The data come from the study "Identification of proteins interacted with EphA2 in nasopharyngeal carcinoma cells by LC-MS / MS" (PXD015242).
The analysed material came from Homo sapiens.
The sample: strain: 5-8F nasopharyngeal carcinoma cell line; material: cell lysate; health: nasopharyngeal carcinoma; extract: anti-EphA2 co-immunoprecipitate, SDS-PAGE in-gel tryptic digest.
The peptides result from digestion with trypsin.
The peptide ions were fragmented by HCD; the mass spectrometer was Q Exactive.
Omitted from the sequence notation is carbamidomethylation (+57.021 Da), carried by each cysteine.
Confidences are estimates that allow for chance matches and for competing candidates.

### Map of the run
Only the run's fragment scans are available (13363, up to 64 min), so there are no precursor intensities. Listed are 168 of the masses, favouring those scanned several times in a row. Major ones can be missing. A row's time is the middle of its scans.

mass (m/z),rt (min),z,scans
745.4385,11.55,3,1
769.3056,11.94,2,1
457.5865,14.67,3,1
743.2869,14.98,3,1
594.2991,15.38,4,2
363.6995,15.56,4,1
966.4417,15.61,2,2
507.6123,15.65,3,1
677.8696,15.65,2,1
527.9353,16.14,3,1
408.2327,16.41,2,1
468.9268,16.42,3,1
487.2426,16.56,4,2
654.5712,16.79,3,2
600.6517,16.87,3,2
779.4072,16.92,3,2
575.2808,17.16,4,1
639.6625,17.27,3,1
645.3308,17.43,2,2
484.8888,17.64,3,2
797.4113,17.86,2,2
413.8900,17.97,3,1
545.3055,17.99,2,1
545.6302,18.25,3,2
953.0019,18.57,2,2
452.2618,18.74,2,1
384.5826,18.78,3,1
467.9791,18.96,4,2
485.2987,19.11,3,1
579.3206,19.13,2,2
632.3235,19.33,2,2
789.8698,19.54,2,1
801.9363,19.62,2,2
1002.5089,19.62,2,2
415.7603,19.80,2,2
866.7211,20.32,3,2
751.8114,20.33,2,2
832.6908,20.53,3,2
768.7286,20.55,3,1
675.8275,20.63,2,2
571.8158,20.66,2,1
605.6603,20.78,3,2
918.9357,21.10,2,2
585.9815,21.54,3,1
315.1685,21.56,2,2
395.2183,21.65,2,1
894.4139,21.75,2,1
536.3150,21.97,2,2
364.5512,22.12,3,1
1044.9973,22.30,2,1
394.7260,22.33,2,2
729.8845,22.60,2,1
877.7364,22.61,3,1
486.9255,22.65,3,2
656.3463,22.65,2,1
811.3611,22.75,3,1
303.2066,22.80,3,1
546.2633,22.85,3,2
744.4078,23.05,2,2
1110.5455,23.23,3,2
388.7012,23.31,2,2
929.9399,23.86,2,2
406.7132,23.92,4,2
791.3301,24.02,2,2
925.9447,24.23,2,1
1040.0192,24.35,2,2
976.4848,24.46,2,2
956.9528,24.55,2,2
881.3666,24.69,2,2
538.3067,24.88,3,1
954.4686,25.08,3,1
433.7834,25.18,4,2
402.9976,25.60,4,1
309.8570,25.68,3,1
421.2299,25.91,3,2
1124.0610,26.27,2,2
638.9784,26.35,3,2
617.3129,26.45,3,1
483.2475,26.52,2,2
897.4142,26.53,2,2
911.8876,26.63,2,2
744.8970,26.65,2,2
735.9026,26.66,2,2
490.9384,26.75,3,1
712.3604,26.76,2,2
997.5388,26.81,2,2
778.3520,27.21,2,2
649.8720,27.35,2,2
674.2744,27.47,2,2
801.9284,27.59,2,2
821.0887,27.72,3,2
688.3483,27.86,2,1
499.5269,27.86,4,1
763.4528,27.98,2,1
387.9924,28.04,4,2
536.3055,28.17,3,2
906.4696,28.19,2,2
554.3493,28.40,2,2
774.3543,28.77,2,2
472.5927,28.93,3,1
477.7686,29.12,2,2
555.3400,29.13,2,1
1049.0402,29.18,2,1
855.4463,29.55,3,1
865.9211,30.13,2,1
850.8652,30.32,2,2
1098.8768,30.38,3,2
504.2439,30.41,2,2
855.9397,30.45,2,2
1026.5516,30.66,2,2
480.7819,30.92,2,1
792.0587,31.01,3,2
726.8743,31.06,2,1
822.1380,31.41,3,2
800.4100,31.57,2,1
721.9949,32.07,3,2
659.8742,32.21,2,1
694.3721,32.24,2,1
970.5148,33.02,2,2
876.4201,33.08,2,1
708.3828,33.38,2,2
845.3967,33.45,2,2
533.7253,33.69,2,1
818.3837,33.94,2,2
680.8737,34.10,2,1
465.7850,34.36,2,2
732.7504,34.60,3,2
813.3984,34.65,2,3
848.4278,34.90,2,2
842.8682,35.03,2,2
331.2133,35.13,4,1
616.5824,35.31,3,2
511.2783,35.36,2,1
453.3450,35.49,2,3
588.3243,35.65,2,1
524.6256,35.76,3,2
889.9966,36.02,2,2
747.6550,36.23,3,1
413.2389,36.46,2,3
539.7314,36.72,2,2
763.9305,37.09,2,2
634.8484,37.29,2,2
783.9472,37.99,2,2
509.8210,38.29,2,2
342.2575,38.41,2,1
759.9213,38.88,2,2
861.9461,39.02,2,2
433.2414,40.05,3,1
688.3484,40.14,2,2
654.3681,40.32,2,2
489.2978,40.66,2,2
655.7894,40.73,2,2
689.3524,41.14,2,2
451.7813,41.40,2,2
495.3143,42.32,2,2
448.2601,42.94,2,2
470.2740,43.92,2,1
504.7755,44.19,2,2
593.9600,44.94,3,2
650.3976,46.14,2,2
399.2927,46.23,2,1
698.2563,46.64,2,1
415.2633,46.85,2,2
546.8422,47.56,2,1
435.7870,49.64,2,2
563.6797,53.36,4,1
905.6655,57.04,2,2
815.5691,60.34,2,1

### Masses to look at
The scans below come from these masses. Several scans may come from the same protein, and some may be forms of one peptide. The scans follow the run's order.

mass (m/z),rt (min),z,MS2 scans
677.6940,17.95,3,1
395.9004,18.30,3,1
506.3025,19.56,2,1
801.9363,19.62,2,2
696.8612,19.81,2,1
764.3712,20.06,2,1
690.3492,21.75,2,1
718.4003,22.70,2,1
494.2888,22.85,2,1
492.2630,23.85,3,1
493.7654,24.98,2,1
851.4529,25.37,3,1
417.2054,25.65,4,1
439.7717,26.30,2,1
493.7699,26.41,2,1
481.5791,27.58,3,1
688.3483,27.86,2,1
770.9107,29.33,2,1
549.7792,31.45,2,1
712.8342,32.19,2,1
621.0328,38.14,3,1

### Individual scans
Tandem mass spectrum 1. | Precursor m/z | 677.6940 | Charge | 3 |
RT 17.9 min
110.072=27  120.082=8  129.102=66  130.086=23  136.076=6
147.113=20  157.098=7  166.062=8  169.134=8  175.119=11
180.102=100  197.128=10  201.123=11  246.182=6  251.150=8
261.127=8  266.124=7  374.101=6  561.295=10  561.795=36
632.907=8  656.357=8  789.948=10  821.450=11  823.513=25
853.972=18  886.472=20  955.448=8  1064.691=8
Marked peaks:
m/z 129.102: y1-H2O+
m/z 130.086: y1-NH3+
m/z 147.113: y1+
m/z 197.128: b2-CH4SO+
m/z 246.182: y2+
m/z 261.127: b2+
m/z 632.907: y11++
m/z 656.357: prec-CH4SO+++
m/z 821.450: y14++
m/z 823.513: y7+
m/z 1064.691: y9+
Candidate sequences: {"LM(+15.99)EDM(+15.99)DTVIKPRPQVVK": "high, 90%"}
Protein: Calmodulin-regulated spectrin-associated protein 2 (CAMSAP2, Q08AD1)

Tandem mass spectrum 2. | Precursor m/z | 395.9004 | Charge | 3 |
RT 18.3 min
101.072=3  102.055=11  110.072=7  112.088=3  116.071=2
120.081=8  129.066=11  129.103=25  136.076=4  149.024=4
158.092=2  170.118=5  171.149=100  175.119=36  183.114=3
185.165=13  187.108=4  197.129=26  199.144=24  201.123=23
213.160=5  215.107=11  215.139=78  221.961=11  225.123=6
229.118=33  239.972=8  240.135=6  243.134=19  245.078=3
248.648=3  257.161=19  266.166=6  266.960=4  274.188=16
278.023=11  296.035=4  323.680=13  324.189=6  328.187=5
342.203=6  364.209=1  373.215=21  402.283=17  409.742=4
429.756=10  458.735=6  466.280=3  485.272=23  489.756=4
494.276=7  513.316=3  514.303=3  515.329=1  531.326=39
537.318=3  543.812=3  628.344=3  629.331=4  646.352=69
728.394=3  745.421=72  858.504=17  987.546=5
Marked peaks:
m/z 102.055: imm E
m/z 112.088: imm R-NH3
m/z 158.092: y1-NH3+
m/z 171.149: a2+
m/z 175.119: y1+
m/z 185.165: IV-CO internal
m/z 199.144: b2+
m/z 201.123: VE-CO internal
m/z 213.160: IV internal
m/z 215.139: EI-CO internal
m/z 225.123: EI-H2O internal
m/z 229.118: VE internal
m/z 243.134: EI internal
m/z 245.078: DE internal
m/z 257.161: y2-NH3+
m/z 266.166: y4++
m/z 274.188: y2+
m/z 323.680: y5++
m/z 328.187: b3+
m/z 342.203: VEI internal
m/z 364.209: y6-H2O++
m/z 373.215: y6++
m/z 402.283: y3+
m/z 429.756: y7++
m/z 485.272: y8-H2O++
m/z 494.276: y8++
m/z 513.316: y4-H2O+
m/z 514.303: y4-NH3+
m/z 531.326: y4+
m/z 543.812: y9++
m/z 628.344: y5-H2O+
m/z 629.331: y5-NH3+
m/z 646.352: y5+
m/z 728.394: y6-NH3+
m/z 745.421: y6+
m/z 858.504: y7+
m/z 987.546: y8+
Candidate sequences: {"VVEIVDEKVR": "very high, 99%"}
Protein: La-related protein 1 (LARP1, Q6PKG0)

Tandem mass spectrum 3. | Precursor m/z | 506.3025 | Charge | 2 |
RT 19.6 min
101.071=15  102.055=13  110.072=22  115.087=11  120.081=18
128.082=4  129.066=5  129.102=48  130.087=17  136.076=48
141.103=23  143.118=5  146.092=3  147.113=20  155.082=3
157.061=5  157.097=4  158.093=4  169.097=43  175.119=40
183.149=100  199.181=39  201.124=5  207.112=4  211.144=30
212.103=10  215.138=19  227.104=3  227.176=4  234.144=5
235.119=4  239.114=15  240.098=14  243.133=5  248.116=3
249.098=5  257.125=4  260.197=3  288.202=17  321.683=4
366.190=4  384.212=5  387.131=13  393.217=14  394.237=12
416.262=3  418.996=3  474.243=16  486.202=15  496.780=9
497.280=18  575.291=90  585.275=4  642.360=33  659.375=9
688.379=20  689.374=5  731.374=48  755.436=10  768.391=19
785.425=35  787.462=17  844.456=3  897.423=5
Marked peaks:
m/z 158.093: y1-NH3+
m/z 175.119: y1+
m/z 199.181: a2+
m/z 227.176: b2+
m/z 384.212: y8-H2O++
m/z 393.217: y8++
m/z 474.243: y5+
m/z 575.291: y6+
m/z 688.379: y7+
m/z 785.425: y8+
Candidate sequences: {"LIPITGGNAR": "very high, 98%"}
Protein: Protein TASOR (TASOR, Q9UK61)

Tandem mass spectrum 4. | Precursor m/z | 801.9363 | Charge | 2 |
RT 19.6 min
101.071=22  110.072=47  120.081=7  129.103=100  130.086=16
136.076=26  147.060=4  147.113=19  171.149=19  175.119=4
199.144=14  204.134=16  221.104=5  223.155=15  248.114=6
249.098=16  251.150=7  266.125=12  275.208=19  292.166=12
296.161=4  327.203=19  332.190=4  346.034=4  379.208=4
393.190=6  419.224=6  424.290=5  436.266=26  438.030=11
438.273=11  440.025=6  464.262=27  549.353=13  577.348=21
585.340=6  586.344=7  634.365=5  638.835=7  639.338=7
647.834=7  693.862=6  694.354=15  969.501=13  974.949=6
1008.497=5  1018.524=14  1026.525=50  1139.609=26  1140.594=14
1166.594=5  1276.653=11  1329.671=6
Marked peaks:
m/z 101.071: imm Q
m/z 110.072: imm H
m/z 120.081: imm F
m/z 129.103: y1-H2O+
m/z 130.086: y1-NH3+
m/z 136.076: imm Y
m/z 147.113: y1+
m/z 171.149: a2+
m/z 199.144: b2+
m/z 223.155: HL-CO internal
m/z 251.150: HL internal
m/z 266.125: QH internal
m/z 275.208: y2+
m/z 292.166: YK internal
m/z 327.203: b3+
m/z 379.208: QHL internal
m/z 436.266: a4+
m/z 438.273: y3+
m/z 464.262: b4+
m/z 549.353: a5+
m/z 577.348: b5+
m/z 585.340: y4+
m/z 634.365: b6+
m/z 638.835: y11++
m/z 639.338: y11++ M+1
m/z 693.862: y12-H2O++
m/z 694.354: y12-NH3++
m/z 969.501: y8+
m/z 1018.524: b10+
m/z 1026.525: y9+
m/z 1139.609: y10+
Candidate sequences: {"VVQHLGPATDFYKK": "very high, 99%"}
Protein: Protein transport protein Sec24B (SEC24B, O95487)

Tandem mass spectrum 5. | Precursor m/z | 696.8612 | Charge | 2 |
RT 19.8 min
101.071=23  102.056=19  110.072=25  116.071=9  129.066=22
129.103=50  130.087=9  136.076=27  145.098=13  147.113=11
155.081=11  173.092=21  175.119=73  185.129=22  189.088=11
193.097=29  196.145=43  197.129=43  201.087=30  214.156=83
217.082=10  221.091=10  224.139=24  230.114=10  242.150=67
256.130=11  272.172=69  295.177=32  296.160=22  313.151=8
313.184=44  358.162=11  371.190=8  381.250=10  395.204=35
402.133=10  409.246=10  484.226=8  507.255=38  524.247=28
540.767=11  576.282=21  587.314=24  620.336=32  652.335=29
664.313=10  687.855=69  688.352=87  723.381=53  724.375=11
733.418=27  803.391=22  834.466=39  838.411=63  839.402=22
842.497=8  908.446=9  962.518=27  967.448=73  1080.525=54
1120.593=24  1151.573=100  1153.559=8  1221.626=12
Marked peaks:
m/z 101.071: a1+
m/z 102.056: imm E
m/z 136.076: imm Y
m/z 175.119: y1+
m/z 185.129: LA internal
m/z 193.097: GY-CO internal
m/z 214.156: a2+
m/z 221.091: GY internal
m/z 224.139: b2-H2O+
m/z 242.150: b2+
m/z 295.177: b3-H2O+
m/z 296.160: b3-NH3+
m/z 313.184: b3+
m/z 358.162: LED internal
m/z 395.204: y3+
m/z 409.246: b4-NH3+
m/z 484.226: y8++
m/z 524.247: y4+
m/z 540.767: y9++
m/z 576.282: y10++
m/z 652.335: y5+
m/z 687.855: prec-H2O++
m/z 688.352: prec-NH3++
m/z 723.381: y6+
m/z 838.411: y7+
m/z 967.448: y8+
m/z 1080.525: y9+
m/z 1151.573: y10+
Candidate sequences: {"QLALEDAKEGYR": "very high, 99%"}
Protein: La-related protein 1 (LARP1, Q6PKG0)

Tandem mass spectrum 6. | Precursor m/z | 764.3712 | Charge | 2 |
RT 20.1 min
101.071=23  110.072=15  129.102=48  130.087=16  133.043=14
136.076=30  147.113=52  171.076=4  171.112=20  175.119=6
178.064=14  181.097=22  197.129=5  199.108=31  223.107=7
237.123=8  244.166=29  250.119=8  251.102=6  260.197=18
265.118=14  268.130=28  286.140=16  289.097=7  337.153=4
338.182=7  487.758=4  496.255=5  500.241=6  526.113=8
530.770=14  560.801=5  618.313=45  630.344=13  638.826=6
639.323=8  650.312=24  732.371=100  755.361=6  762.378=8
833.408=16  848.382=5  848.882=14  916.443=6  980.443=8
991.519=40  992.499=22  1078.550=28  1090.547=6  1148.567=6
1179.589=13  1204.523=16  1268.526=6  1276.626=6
Marked peaks:
m/z 101.071: imm Q
m/z 129.102: y1-H2O+
m/z 130.087: y1-NH3+
m/z 133.043: imm C(cam)
m/z 136.076: imm Y
m/z 147.113: y1+
m/z 260.197: y2+
m/z 500.241: b4+
m/z 618.313: y10-CH4SO++
m/z 650.312: y10++
m/z 732.371: prec-CH4SO++
m/z 755.361: prec-H2O++
m/z 762.378: b6+
m/z 833.408: b7+
m/z 916.443: b8-CH4SO+
m/z 980.443: b8+
m/z 1268.526: b10+
Candidate sequences: {"LDDRVYAM(+15.99)CQIK": "very high, 99%"}
Protein: Protein transport protein Sec24B (SEC24B, O95487)

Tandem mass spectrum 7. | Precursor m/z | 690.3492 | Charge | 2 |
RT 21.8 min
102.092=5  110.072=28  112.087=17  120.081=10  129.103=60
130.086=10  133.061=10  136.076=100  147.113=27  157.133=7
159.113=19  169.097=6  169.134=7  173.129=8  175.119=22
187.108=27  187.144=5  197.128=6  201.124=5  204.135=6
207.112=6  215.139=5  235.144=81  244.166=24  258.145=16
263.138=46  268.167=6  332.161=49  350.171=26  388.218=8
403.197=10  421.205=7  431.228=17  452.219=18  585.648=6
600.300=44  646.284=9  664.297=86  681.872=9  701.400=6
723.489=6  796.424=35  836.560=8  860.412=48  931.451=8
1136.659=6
Marked peaks:
m/z 129.103: y1-H2O+
m/z 130.086: y1-NH3+
m/z 136.076: imm Y
m/z 147.113: y1+
m/z 169.097: AP internal
m/z 169.134: PV-CO internal
m/z 187.108: y2-NH3+
m/z 197.128: PV internal
m/z 204.135: y2+
m/z 235.144: a2+
m/z 258.145: SVA internal
m/z 263.138: b2+
m/z 268.167: VAP internal
m/z 332.161: b3-H2O+
m/z 350.171: b3+
m/z 388.218: y4-CH4SO+
m/z 431.228: b4-H2O+
m/z 452.219: y4+
m/z 600.300: y12-NH3++
m/z 646.284: y6-H2O+
m/z 664.297: y6+
m/z 796.424: y8-CH4SO+
m/z 860.412: y8+
m/z 931.451: y9+
Candidate sequences: {"YVSVAPVPDTM(+15.99)GK": "very high, 99%"}
Protein: Telomerase-binding protein EST1A (SMG6, Q86US8)

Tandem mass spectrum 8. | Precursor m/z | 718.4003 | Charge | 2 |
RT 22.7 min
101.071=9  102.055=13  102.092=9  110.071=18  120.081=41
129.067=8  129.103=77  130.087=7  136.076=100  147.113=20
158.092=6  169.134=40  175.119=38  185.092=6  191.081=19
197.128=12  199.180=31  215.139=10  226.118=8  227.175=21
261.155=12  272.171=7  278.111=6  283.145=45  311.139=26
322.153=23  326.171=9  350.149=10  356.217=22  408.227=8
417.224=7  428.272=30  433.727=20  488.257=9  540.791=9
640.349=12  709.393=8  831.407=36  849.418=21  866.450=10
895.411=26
Marked peaks:
m/z 102.055: imm E
m/z 158.092: y1-NH3+
m/z 175.119: y1+
m/z 199.180: a2+
m/z 227.175: b2+
m/z 272.171: y2+
m/z 356.217: b3+
m/z 428.272: y3+
m/z 433.727: y7++
m/z 540.791: y9++
m/z 640.349: y5+
m/z 709.393: prec-H2O++
m/z 849.418: y7-NH3+
m/z 866.450: y7+
Candidate sequences: {"ILELTPEPDRPR": "very high, 99%"}
Protein: Cyclin-dependent kinase 13 (CDK13, Q14004)

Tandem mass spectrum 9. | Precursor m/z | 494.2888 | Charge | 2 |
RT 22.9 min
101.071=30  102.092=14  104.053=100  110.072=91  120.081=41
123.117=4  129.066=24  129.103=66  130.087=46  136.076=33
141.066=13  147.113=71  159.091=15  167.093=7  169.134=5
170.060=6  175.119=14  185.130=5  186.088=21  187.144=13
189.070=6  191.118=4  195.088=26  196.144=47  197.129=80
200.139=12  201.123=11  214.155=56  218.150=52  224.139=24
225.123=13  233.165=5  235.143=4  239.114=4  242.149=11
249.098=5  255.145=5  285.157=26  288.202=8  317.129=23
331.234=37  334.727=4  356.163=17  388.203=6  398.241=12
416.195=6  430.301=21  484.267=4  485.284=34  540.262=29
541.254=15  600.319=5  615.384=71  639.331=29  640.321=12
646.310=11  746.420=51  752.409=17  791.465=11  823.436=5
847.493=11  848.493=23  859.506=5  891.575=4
Marked peaks:
m/z 101.071: a1+
m/z 104.053: imm M
m/z 129.103: y1-H2O+
m/z 130.087: y1-NH3+
m/z 147.113: y1+
m/z 185.130: LA internal
m/z 186.088: GQ internal
m/z 189.070: MG internal
m/z 200.139: y2-H2O+
m/z 201.123: y2-NH3+
m/z 214.155: a2+
m/z 218.150: y2+
m/z 224.139: b2-H2O+
m/z 225.123: b2-NH3+
m/z 242.149: b2+
m/z 285.157: GQV internal
m/z 317.129: MGQ internal
m/z 331.234: y3+
m/z 356.163: b3-NH3+
m/z 398.241: GQVL internal
m/z 416.195: MGQV internal
m/z 430.301: y4+
m/z 485.284: prec-H2O++
m/z 540.262: b5-H2O+
m/z 615.384: y6+
m/z 639.331: b6-H2O+
m/z 746.420: y7+
m/z 752.409: b7-H2O+
m/z 859.506: y8+
Candidate sequences: {"QLMGQVLAK": "very high, 99%"}
Protein: Myb-binding protein 1A (MYBBP1A, Q9BQG0)

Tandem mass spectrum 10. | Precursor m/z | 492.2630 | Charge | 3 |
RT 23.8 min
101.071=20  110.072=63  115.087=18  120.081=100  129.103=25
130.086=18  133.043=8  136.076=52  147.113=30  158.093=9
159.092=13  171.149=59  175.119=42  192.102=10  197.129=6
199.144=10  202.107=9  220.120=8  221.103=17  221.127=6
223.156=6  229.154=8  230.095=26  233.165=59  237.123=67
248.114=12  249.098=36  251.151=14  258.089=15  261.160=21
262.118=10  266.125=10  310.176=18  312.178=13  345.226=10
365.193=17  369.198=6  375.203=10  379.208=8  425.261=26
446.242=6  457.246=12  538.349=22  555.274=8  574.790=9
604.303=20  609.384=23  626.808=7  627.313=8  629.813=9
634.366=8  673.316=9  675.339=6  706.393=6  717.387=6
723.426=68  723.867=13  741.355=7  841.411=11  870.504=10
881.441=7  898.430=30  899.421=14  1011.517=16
Compared with scan 4, the neutral mass is about 128.09 Da lighter. The peaks in common include that scan's b2+, b6+ and y1+. Moved by the same mass: scan 4's y3+ to 310.176 (y2+ here), y4+ to 457.246 (y3+ here), y8+ to 841.411 (y7+ here), y9+ to 898.430 (y8+ here), y10+ to 1011.517 (y9+ here).
Marked peaks:
m/z 101.071: imm Q
m/z 110.072: imm H
m/z 120.081: imm F
m/z 129.103: y1-H2O+
m/z 130.086: y1-NH3+
m/z 136.076: imm Y
m/z 147.113: y1+
m/z 171.149: a2+
m/z 199.144: b2+
m/z 310.176: y2+
m/z 365.193: VQH internal
m/z 379.208: QHL internal
m/z 457.246: y3+
m/z 574.790: y10++
m/z 629.813: y11-H2O++
m/z 634.366: b6+
m/z 673.316: y5+
m/z 841.411: y7+
m/z 898.430: y8+
m/z 1011.517: y9+
Candidate sequences: {"VVQHLGPATDFYK": "very high, 99%"}
Protein: Protein transport protein Sec24B (SEC24B, O95487)

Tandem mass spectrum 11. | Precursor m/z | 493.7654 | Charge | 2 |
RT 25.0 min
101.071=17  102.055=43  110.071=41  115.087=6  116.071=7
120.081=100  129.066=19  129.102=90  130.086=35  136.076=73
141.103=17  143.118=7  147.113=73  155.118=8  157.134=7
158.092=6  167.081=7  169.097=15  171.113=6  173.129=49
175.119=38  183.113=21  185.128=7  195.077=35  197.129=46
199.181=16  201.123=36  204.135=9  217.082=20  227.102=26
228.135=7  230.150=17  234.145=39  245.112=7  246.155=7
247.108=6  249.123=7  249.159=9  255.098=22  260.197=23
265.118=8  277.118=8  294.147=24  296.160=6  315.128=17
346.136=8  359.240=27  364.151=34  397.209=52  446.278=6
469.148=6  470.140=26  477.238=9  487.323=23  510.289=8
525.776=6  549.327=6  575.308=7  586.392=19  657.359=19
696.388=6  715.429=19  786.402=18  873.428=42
Marked peaks:
m/z 102.055: imm E
m/z 120.081: imm F
m/z 129.102: y1-H2O+
m/z 130.086: y1-NH3+
m/z 136.076: imm Y
m/z 147.113: y1+
m/z 173.129: a2+
m/z 183.113: b2-H2O+
m/z 201.123: b2+
m/z 217.082: SE internal
m/z 234.145: y2+
m/z 249.123: EF-CO internal
m/z 277.118: EF internal
m/z 364.151: SEF internal
m/z 397.209: y3+
m/z 477.238: b4+
m/z 510.289: y4+
m/z 657.359: y5+
m/z 786.402: y6+
m/z 873.428: y7+
Candidate sequences: {"LSEFIYSK": "very high, 99%"}
Protein: Protein TASOR (TASOR, Q9UK61)

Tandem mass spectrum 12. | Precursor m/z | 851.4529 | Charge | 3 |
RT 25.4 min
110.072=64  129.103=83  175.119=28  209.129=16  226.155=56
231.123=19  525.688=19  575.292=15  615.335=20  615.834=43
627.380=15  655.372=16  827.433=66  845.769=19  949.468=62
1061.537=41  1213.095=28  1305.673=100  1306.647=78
Marked peaks:
m/z 110.072: imm H
m/z 175.119: y1+
m/z 209.129: b2-NH3+
m/z 226.155: b2+
m/z 615.335: b11-H2O++
m/z 615.834: b11-NH3++
m/z 627.380: a6+
m/z 655.372: b6+
m/z 827.433: y7+
m/z 845.769: prec-NH3+++
m/z 949.468: y16++
m/z 1061.537: y9+
m/z 1305.673: y11+
Candidate sequences: {"KPTSQIPETKHPFSFPLENQAR": "high, 90%"}
Protein: Myb-binding protein 1A (MYBBP1A, Q9BQG0)

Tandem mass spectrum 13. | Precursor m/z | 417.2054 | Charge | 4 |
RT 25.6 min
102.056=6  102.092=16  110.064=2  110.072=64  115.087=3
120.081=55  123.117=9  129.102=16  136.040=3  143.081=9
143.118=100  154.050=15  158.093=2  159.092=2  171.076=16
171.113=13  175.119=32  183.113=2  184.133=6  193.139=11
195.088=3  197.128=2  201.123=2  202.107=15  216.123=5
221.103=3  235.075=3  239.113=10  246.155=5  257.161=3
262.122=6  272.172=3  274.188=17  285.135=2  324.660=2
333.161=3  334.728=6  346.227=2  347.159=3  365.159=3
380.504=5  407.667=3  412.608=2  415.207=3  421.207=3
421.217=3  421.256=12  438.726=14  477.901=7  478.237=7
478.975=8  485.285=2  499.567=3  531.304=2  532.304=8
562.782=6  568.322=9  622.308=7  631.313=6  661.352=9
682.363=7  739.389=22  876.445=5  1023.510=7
Marked peaks:
m/z 110.072: imm H
m/z 120.081: imm F
m/z 143.118: a2+
m/z 158.093: y1-NH3+
m/z 171.113: b2+
m/z 175.119: y1+
m/z 183.113: LS-H2O internal
m/z 195.088: HG internal
m/z 201.123: LS internal
m/z 221.103: HT-H2O internal
m/z 235.075: SM(+15.99) internal
m/z 239.113: HT internal
m/z 257.161: y2-NH3+
m/z 274.188: y2+
m/z 285.135: FH internal
m/z 421.217: y10+++
m/z 421.256: y3+
m/z 438.726: y7++
m/z 478.237: b5-CH4SO+
m/z 562.782: y9++
m/z 568.322: y4+
m/z 622.308: y10-H2O++
m/z 631.313: y10++
m/z 682.363: y5+
m/z 739.389: y6+
m/z 876.445: y7+
m/z 1023.510: y8+
Candidate sequences: {"GLSM(+15.99)HTFHGNFFVR": "very high, 99%"}
Protein: Protein transport protein Sec24B (SEC24B, O95487)

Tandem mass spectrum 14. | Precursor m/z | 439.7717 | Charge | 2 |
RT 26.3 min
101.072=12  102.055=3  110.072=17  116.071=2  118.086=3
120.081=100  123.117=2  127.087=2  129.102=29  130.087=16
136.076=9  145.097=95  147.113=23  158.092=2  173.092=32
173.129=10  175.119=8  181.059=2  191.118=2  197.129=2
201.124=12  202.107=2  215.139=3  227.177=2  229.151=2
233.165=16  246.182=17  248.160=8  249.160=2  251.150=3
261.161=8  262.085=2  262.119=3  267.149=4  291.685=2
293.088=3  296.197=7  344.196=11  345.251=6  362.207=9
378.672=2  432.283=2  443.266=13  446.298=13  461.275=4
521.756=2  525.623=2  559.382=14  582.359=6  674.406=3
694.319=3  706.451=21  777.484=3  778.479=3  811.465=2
Marked peaks:
m/z 120.081: imm F
m/z 129.102: y1-H2O+
m/z 130.087: y1-NH3+
m/z 145.097: a2+
m/z 147.113: y1+
m/z 173.092: b2+
m/z 173.129: TV-CO internal
m/z 201.124: TV internal
m/z 215.139: y4-NH3++
m/z 233.165: FL-CO internal
m/z 246.182: y2+
m/z 261.161: FL internal
m/z 344.196: FLT-H2O internal
m/z 345.251: y3+
m/z 362.207: FLT internal
m/z 446.298: y4+
m/z 461.275: FLTV internal
m/z 559.382: y5+
m/z 706.451: y6+
m/z 777.484: y7+
Candidate sequences: {"TAFLTVVK": "very high, 99%"}
Protein: Calmodulin-regulated spectrin-associated protein 2 (CAMSAP2, Q08AD1)

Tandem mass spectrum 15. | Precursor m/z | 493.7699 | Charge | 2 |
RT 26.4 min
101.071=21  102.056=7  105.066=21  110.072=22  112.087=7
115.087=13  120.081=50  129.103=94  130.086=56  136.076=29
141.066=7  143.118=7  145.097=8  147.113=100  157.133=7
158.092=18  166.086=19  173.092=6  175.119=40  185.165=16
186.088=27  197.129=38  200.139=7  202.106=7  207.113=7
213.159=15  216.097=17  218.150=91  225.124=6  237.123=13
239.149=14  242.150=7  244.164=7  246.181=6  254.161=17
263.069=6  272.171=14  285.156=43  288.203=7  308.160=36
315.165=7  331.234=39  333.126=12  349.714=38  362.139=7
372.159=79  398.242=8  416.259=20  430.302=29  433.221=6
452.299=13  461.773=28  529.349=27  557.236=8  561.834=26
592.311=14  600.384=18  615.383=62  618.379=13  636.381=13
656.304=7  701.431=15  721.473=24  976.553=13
Compared with scan 9, this peptide measures about 1.04 Da lighter. Shared peaks include that scan's y1+, y2+, y3+, y4+ and y6+.
Marked peaks:
m/z 101.071: imm Q
m/z 129.103: y1-H2O+
m/z 130.086: y1-NH3+
m/z 147.113: y1+
m/z 197.129: a2+
m/z 200.139: y2-H2O+
m/z 207.113: b2-H2O+
m/z 218.150: y2+
m/z 225.124: b2+
m/z 285.156: GQV internal
m/z 308.160: b3-CH4SO+
m/z 331.234: y3+
m/z 333.126: M(+15.99)GQ internal
m/z 372.159: b3+
m/z 398.242: GQVL internal
m/z 430.302: y4+
m/z 461.773: prec-CH4SO++
m/z 557.236: b5+
m/z 592.311: b6-CH4SO+
m/z 615.383: y6+
m/z 656.304: b6+
Candidate sequences: {"(-17.03)-QLM(+15.99)GQVLAK": "very high, 99%"}
Protein: Myb-binding protein 1A (MYBBP1A, Q9BQG0)

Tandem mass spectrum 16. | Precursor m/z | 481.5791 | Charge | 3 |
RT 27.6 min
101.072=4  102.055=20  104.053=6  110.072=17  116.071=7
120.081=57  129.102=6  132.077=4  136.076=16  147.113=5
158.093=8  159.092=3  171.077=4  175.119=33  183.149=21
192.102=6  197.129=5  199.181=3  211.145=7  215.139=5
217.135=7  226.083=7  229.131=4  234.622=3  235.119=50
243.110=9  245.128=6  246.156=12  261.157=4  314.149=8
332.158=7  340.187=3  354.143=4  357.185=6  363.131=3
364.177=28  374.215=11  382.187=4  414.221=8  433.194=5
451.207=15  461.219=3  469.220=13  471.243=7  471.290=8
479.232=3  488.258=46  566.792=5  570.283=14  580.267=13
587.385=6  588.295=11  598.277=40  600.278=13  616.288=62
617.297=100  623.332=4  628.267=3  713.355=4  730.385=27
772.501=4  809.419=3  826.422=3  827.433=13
Marked peaks:
m/z 101.072: imm Q
m/z 102.055: imm E
m/z 110.072: imm H
m/z 120.081: imm F
m/z 158.093: y1-NH3+
m/z 175.119: y1+
m/z 183.149: PL-CO internal
m/z 211.145: PL internal
m/z 217.135: PF-CO internal
m/z 229.131: y2-NH3+
m/z 235.119: b2+
m/z 243.110: NQ internal
m/z 245.128: PF internal
m/z 246.156: y2+
m/z 314.149: PFS-H2O internal
m/z 332.158: PFS internal
m/z 340.187: PLE internal
m/z 357.185: y3-NH3+
m/z 364.177: b3-H2O+
m/z 374.215: y3+
m/z 382.187: b3+
m/z 414.221: y7++
m/z 451.207: b4-H2O+
m/z 469.220: b4+
m/z 479.232: PFSF internal
m/z 488.258: y4+
m/z 588.295: a5+
m/z 598.277: b5-H2O+
m/z 600.278: y5-NH3+
m/z 616.288: b5+
m/z 617.297: y5+
m/z 713.355: y6-NH3+
m/z 730.385: y6+
m/z 809.419: y7-H2O+
m/z 826.422: b7+
m/z 827.433: y7+
Candidate sequences: {"HPFSFPLENQAR": "very high, 99%"}
Protein: Myb-binding protein 1A (MYBBP1A, Q9BQG0)

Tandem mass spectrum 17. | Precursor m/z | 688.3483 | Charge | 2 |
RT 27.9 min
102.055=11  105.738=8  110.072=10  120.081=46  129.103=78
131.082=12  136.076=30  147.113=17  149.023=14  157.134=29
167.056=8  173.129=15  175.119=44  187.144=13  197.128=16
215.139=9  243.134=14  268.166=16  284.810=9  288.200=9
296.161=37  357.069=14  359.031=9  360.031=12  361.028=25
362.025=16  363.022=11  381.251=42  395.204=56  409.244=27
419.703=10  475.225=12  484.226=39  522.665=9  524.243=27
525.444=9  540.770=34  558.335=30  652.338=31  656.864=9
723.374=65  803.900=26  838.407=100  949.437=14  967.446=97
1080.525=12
Against scan 5, the neutral mass is about 17.03 Da lighter. Recurring here: that scan's y4+, y5+, y6+, y7+, y8+, y8++, y9+ and y9++. Moved by the same mass: that scan's b3+ to 296.161.
Marked peaks:
m/z 102.055: imm E
m/z 136.076: imm Y
m/z 175.119: y1+
m/z 197.128: a2+
m/z 215.139: LE-CO internal
m/z 243.134: LE internal
m/z 268.166: a3+
m/z 296.161: b3+
m/z 381.251: a4+
m/z 395.204: y3+
m/z 409.244: b4+
m/z 419.703: y7++
m/z 475.225: y8-H2O++
m/z 484.226: y8++
m/z 524.243: y4+
m/z 540.770: y9++
m/z 652.338: y5+
m/z 723.374: y6+
m/z 838.407: y7+
m/z 949.437: y8-H2O+
m/z 967.446: y8+
m/z 1080.525: y9+
Candidate sequences: {"(-17.03)-QLALEDAKEGYR": "very high, 99%"}
Protein: La-related protein 1 (LARP1, Q6PKG0)

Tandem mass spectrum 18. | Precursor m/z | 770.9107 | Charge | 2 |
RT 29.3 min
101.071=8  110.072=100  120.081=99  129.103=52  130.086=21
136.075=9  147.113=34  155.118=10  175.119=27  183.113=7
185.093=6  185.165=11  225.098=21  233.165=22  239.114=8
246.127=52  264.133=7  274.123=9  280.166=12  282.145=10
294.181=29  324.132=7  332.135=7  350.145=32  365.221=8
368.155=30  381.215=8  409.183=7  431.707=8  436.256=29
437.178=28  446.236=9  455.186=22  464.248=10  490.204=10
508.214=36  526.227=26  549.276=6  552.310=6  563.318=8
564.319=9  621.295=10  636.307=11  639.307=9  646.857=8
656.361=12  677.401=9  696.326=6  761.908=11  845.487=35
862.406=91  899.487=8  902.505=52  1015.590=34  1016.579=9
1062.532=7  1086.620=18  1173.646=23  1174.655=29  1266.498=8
Marked peaks:
m/z 101.071: imm Q
m/z 110.072: imm H
m/z 120.081: imm F
m/z 129.103: y1-H2O+
m/z 130.086: y1-NH3+
m/z 147.113: y1+
m/z 225.098: HS internal
m/z 239.114: TH internal
m/z 294.181: y2+
m/z 350.145: b3-H2O+
m/z 365.221: y3+
m/z 368.155: b3+
m/z 436.256: y4+
m/z 437.178: b4-H2O+
m/z 455.186: b4+
m/z 508.214: b5-H2O+
m/z 526.227: b5+
m/z 552.310: PALQAA internal
m/z 564.319: y5+
m/z 621.295: b6-H2O+
m/z 639.307: b6+
m/z 646.857: y13-H2O++
m/z 677.401: y6+
m/z 696.326: b7+
m/z 761.908: prec-H2O++
m/z 845.487: y8+
m/z 902.505: y9+
m/z 1015.590: y10+
m/z 1086.620: y11+
m/z 1173.646: y12+
m/z 1174.655: y12+ M+1
Candidate sequences: {"ETHSALGPALQAAFK": "very high, 99%"}
Protein: Protein transport protein Sec24B (SEC24B, O95487)

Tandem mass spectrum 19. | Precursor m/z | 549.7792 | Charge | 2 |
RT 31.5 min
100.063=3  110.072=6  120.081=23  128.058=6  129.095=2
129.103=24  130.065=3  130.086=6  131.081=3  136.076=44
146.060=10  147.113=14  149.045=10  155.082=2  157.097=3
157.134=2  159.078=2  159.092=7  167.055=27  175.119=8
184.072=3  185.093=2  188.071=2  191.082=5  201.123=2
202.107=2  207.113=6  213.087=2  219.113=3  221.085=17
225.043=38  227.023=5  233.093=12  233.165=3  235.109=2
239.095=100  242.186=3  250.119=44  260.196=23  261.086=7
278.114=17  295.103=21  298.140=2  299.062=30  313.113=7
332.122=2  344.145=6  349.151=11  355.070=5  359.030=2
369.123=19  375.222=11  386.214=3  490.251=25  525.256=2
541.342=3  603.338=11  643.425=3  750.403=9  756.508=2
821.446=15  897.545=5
Marked peaks:
m/z 129.103: y1-H2O+
m/z 130.086: y1-NH3+
m/z 136.076: imm Y
m/z 147.113: y1+
m/z 250.119: a2+
m/z 261.086: b2-NH3+
m/z 278.114: b2+
m/z 332.122: b3-NH3+
m/z 349.151: b3+
m/z 750.403: y6+
m/z 821.446: y7+
Candidate sequences: {"NYAELTIM(+15.99)K": "high, 85%"}
Protein: CLIP-associating protein 1 (CLASP1, Q7Z460)

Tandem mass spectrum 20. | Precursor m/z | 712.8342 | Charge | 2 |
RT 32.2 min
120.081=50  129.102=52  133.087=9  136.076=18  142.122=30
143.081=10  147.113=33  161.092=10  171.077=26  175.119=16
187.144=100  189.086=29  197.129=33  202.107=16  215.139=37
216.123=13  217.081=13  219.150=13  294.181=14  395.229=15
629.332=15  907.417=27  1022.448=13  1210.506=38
Marked peaks:
m/z 120.081: imm F
m/z 129.102: y1-H2O+
m/z 136.076: imm Y
m/z 147.113: y1+
m/z 161.092: TS-CO internal
m/z 171.077: TS-H2O internal
m/z 187.144: a2+
m/z 189.086: TS internal
m/z 197.129: b2-H2O+
m/z 215.139: b2+
m/z 217.081: TD internal
m/z 294.181: y2+
m/z 395.229: y3+
m/z 629.332: y5+
m/z 907.417: y7+
m/z 1022.448: y8+
Candidate sequences: {"ITSTDYDSFTFK": "very high, 99%"}
Protein: PR domain zinc finger protein 10 (PRDM10, Q9NQV6)

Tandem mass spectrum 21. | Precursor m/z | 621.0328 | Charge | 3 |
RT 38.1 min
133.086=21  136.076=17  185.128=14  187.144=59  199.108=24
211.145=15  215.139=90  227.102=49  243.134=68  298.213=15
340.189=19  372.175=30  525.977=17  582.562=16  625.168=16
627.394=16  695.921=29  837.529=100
Marked peaks:
m/z 199.108: PE-CO internal
m/z 211.145: LP internal
m/z 215.139: a2+
m/z 227.102: PE internal
m/z 243.134: b2+
m/z 340.189: PEL internal
m/z 372.175: b3+
m/z 627.394: y5+
m/z 695.921: y12++
m/z 837.529: y7+
Candidate sequences: {"IEEVPELTLPIIKPNR": "high, 90%"}
Protein: PR domain zinc finger protein 10 (PRDM10, Q9NQV6)

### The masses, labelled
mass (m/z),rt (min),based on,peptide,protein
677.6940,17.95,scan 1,LM(+15.99)EDM(+15.99)DTVIKPRPQVVK,CAMSAP2
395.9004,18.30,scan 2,VVEIVDEKVR,LARP1
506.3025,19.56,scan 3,LIPITGGNAR,TASOR
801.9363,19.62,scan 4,VVQHLGPATDFYKK,SEC24B
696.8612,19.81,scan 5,QLALEDAKEGYR,LARP1
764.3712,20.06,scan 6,LDDRVYAM(+15.99)CQIK,SEC24B
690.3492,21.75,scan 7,YVSVAPVPDTM(+15.99)GK,SMG6
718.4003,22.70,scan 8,ILELTPEPDRPR,CDK13
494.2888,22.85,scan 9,QLMGQVLAK,MYBBP1A
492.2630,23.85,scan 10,VVQHLGPATDFYK,SEC24B
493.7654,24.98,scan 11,LSEFIYSK,TASOR
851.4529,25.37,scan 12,KPTSQIPETKHPFSFPLENQAR,MYBBP1A
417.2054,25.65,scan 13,GLSM(+15.99)HTFHGNFFVR,SEC24B
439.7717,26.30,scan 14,TAFLTVVK,CAMSAP2
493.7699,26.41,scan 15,(-17.03)-QLM(+15.99)GQVLAK,MYBBP1A
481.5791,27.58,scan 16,HPFSFPLENQAR,MYBBP1A
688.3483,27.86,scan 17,(-17.03)-QLALEDAKEGYR,LARP1
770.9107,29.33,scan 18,ETHSALGPALQAAFK,SEC24B
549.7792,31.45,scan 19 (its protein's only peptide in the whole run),NYAELTIM(+15.99)K,CLASP1 (rests on one peptide)
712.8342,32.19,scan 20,ITSTDYDSFTFK,PRDM10
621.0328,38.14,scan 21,IEEVPELTLPIIKPNR,PRDM10

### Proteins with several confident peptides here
- Scans 1 and 14: 2 peptides of Calmodulin-regulated spectrin-associated protein 2 (CAMSAP2, Q08AD1). These scans cover residues 796-803 and 1244-1260 of its 1489 residues.
- Scans 2, 5 and 17: 2 peptides of La-related protein 1 (LARP1, Q6PKG0). These scans cover residues 466-475 and 937-948 of its 1096 residues.
- Scans 3 and 11: 2 peptides of Protein TASOR (TASOR, Q9UK61). These scans cover residues 917-926 and 1061-1068 of its 1670 residues.
- Scans 4, 6, 10, 13 and 18: 5 peptides of Protein transport protein Sec24B (SEC24B, O95487). These scans cover residues 785-799, 837-850, 931-944 and 1095-1106 of its 1268 residues.
- Scans 9, 12, 15 and 16: 3 peptides of Myb-binding protein 1A (MYBBP1A, Q9BQG0). These scans cover residues 489-510 and 1054-1062 of its 1328 residues.
- Scans 20 and 21: 2 peptides of PR domain zinc finger protein 10 (PRDM10, Q9NQV6). These scans cover residues 717-728 and 755-770 of its 1147 residues.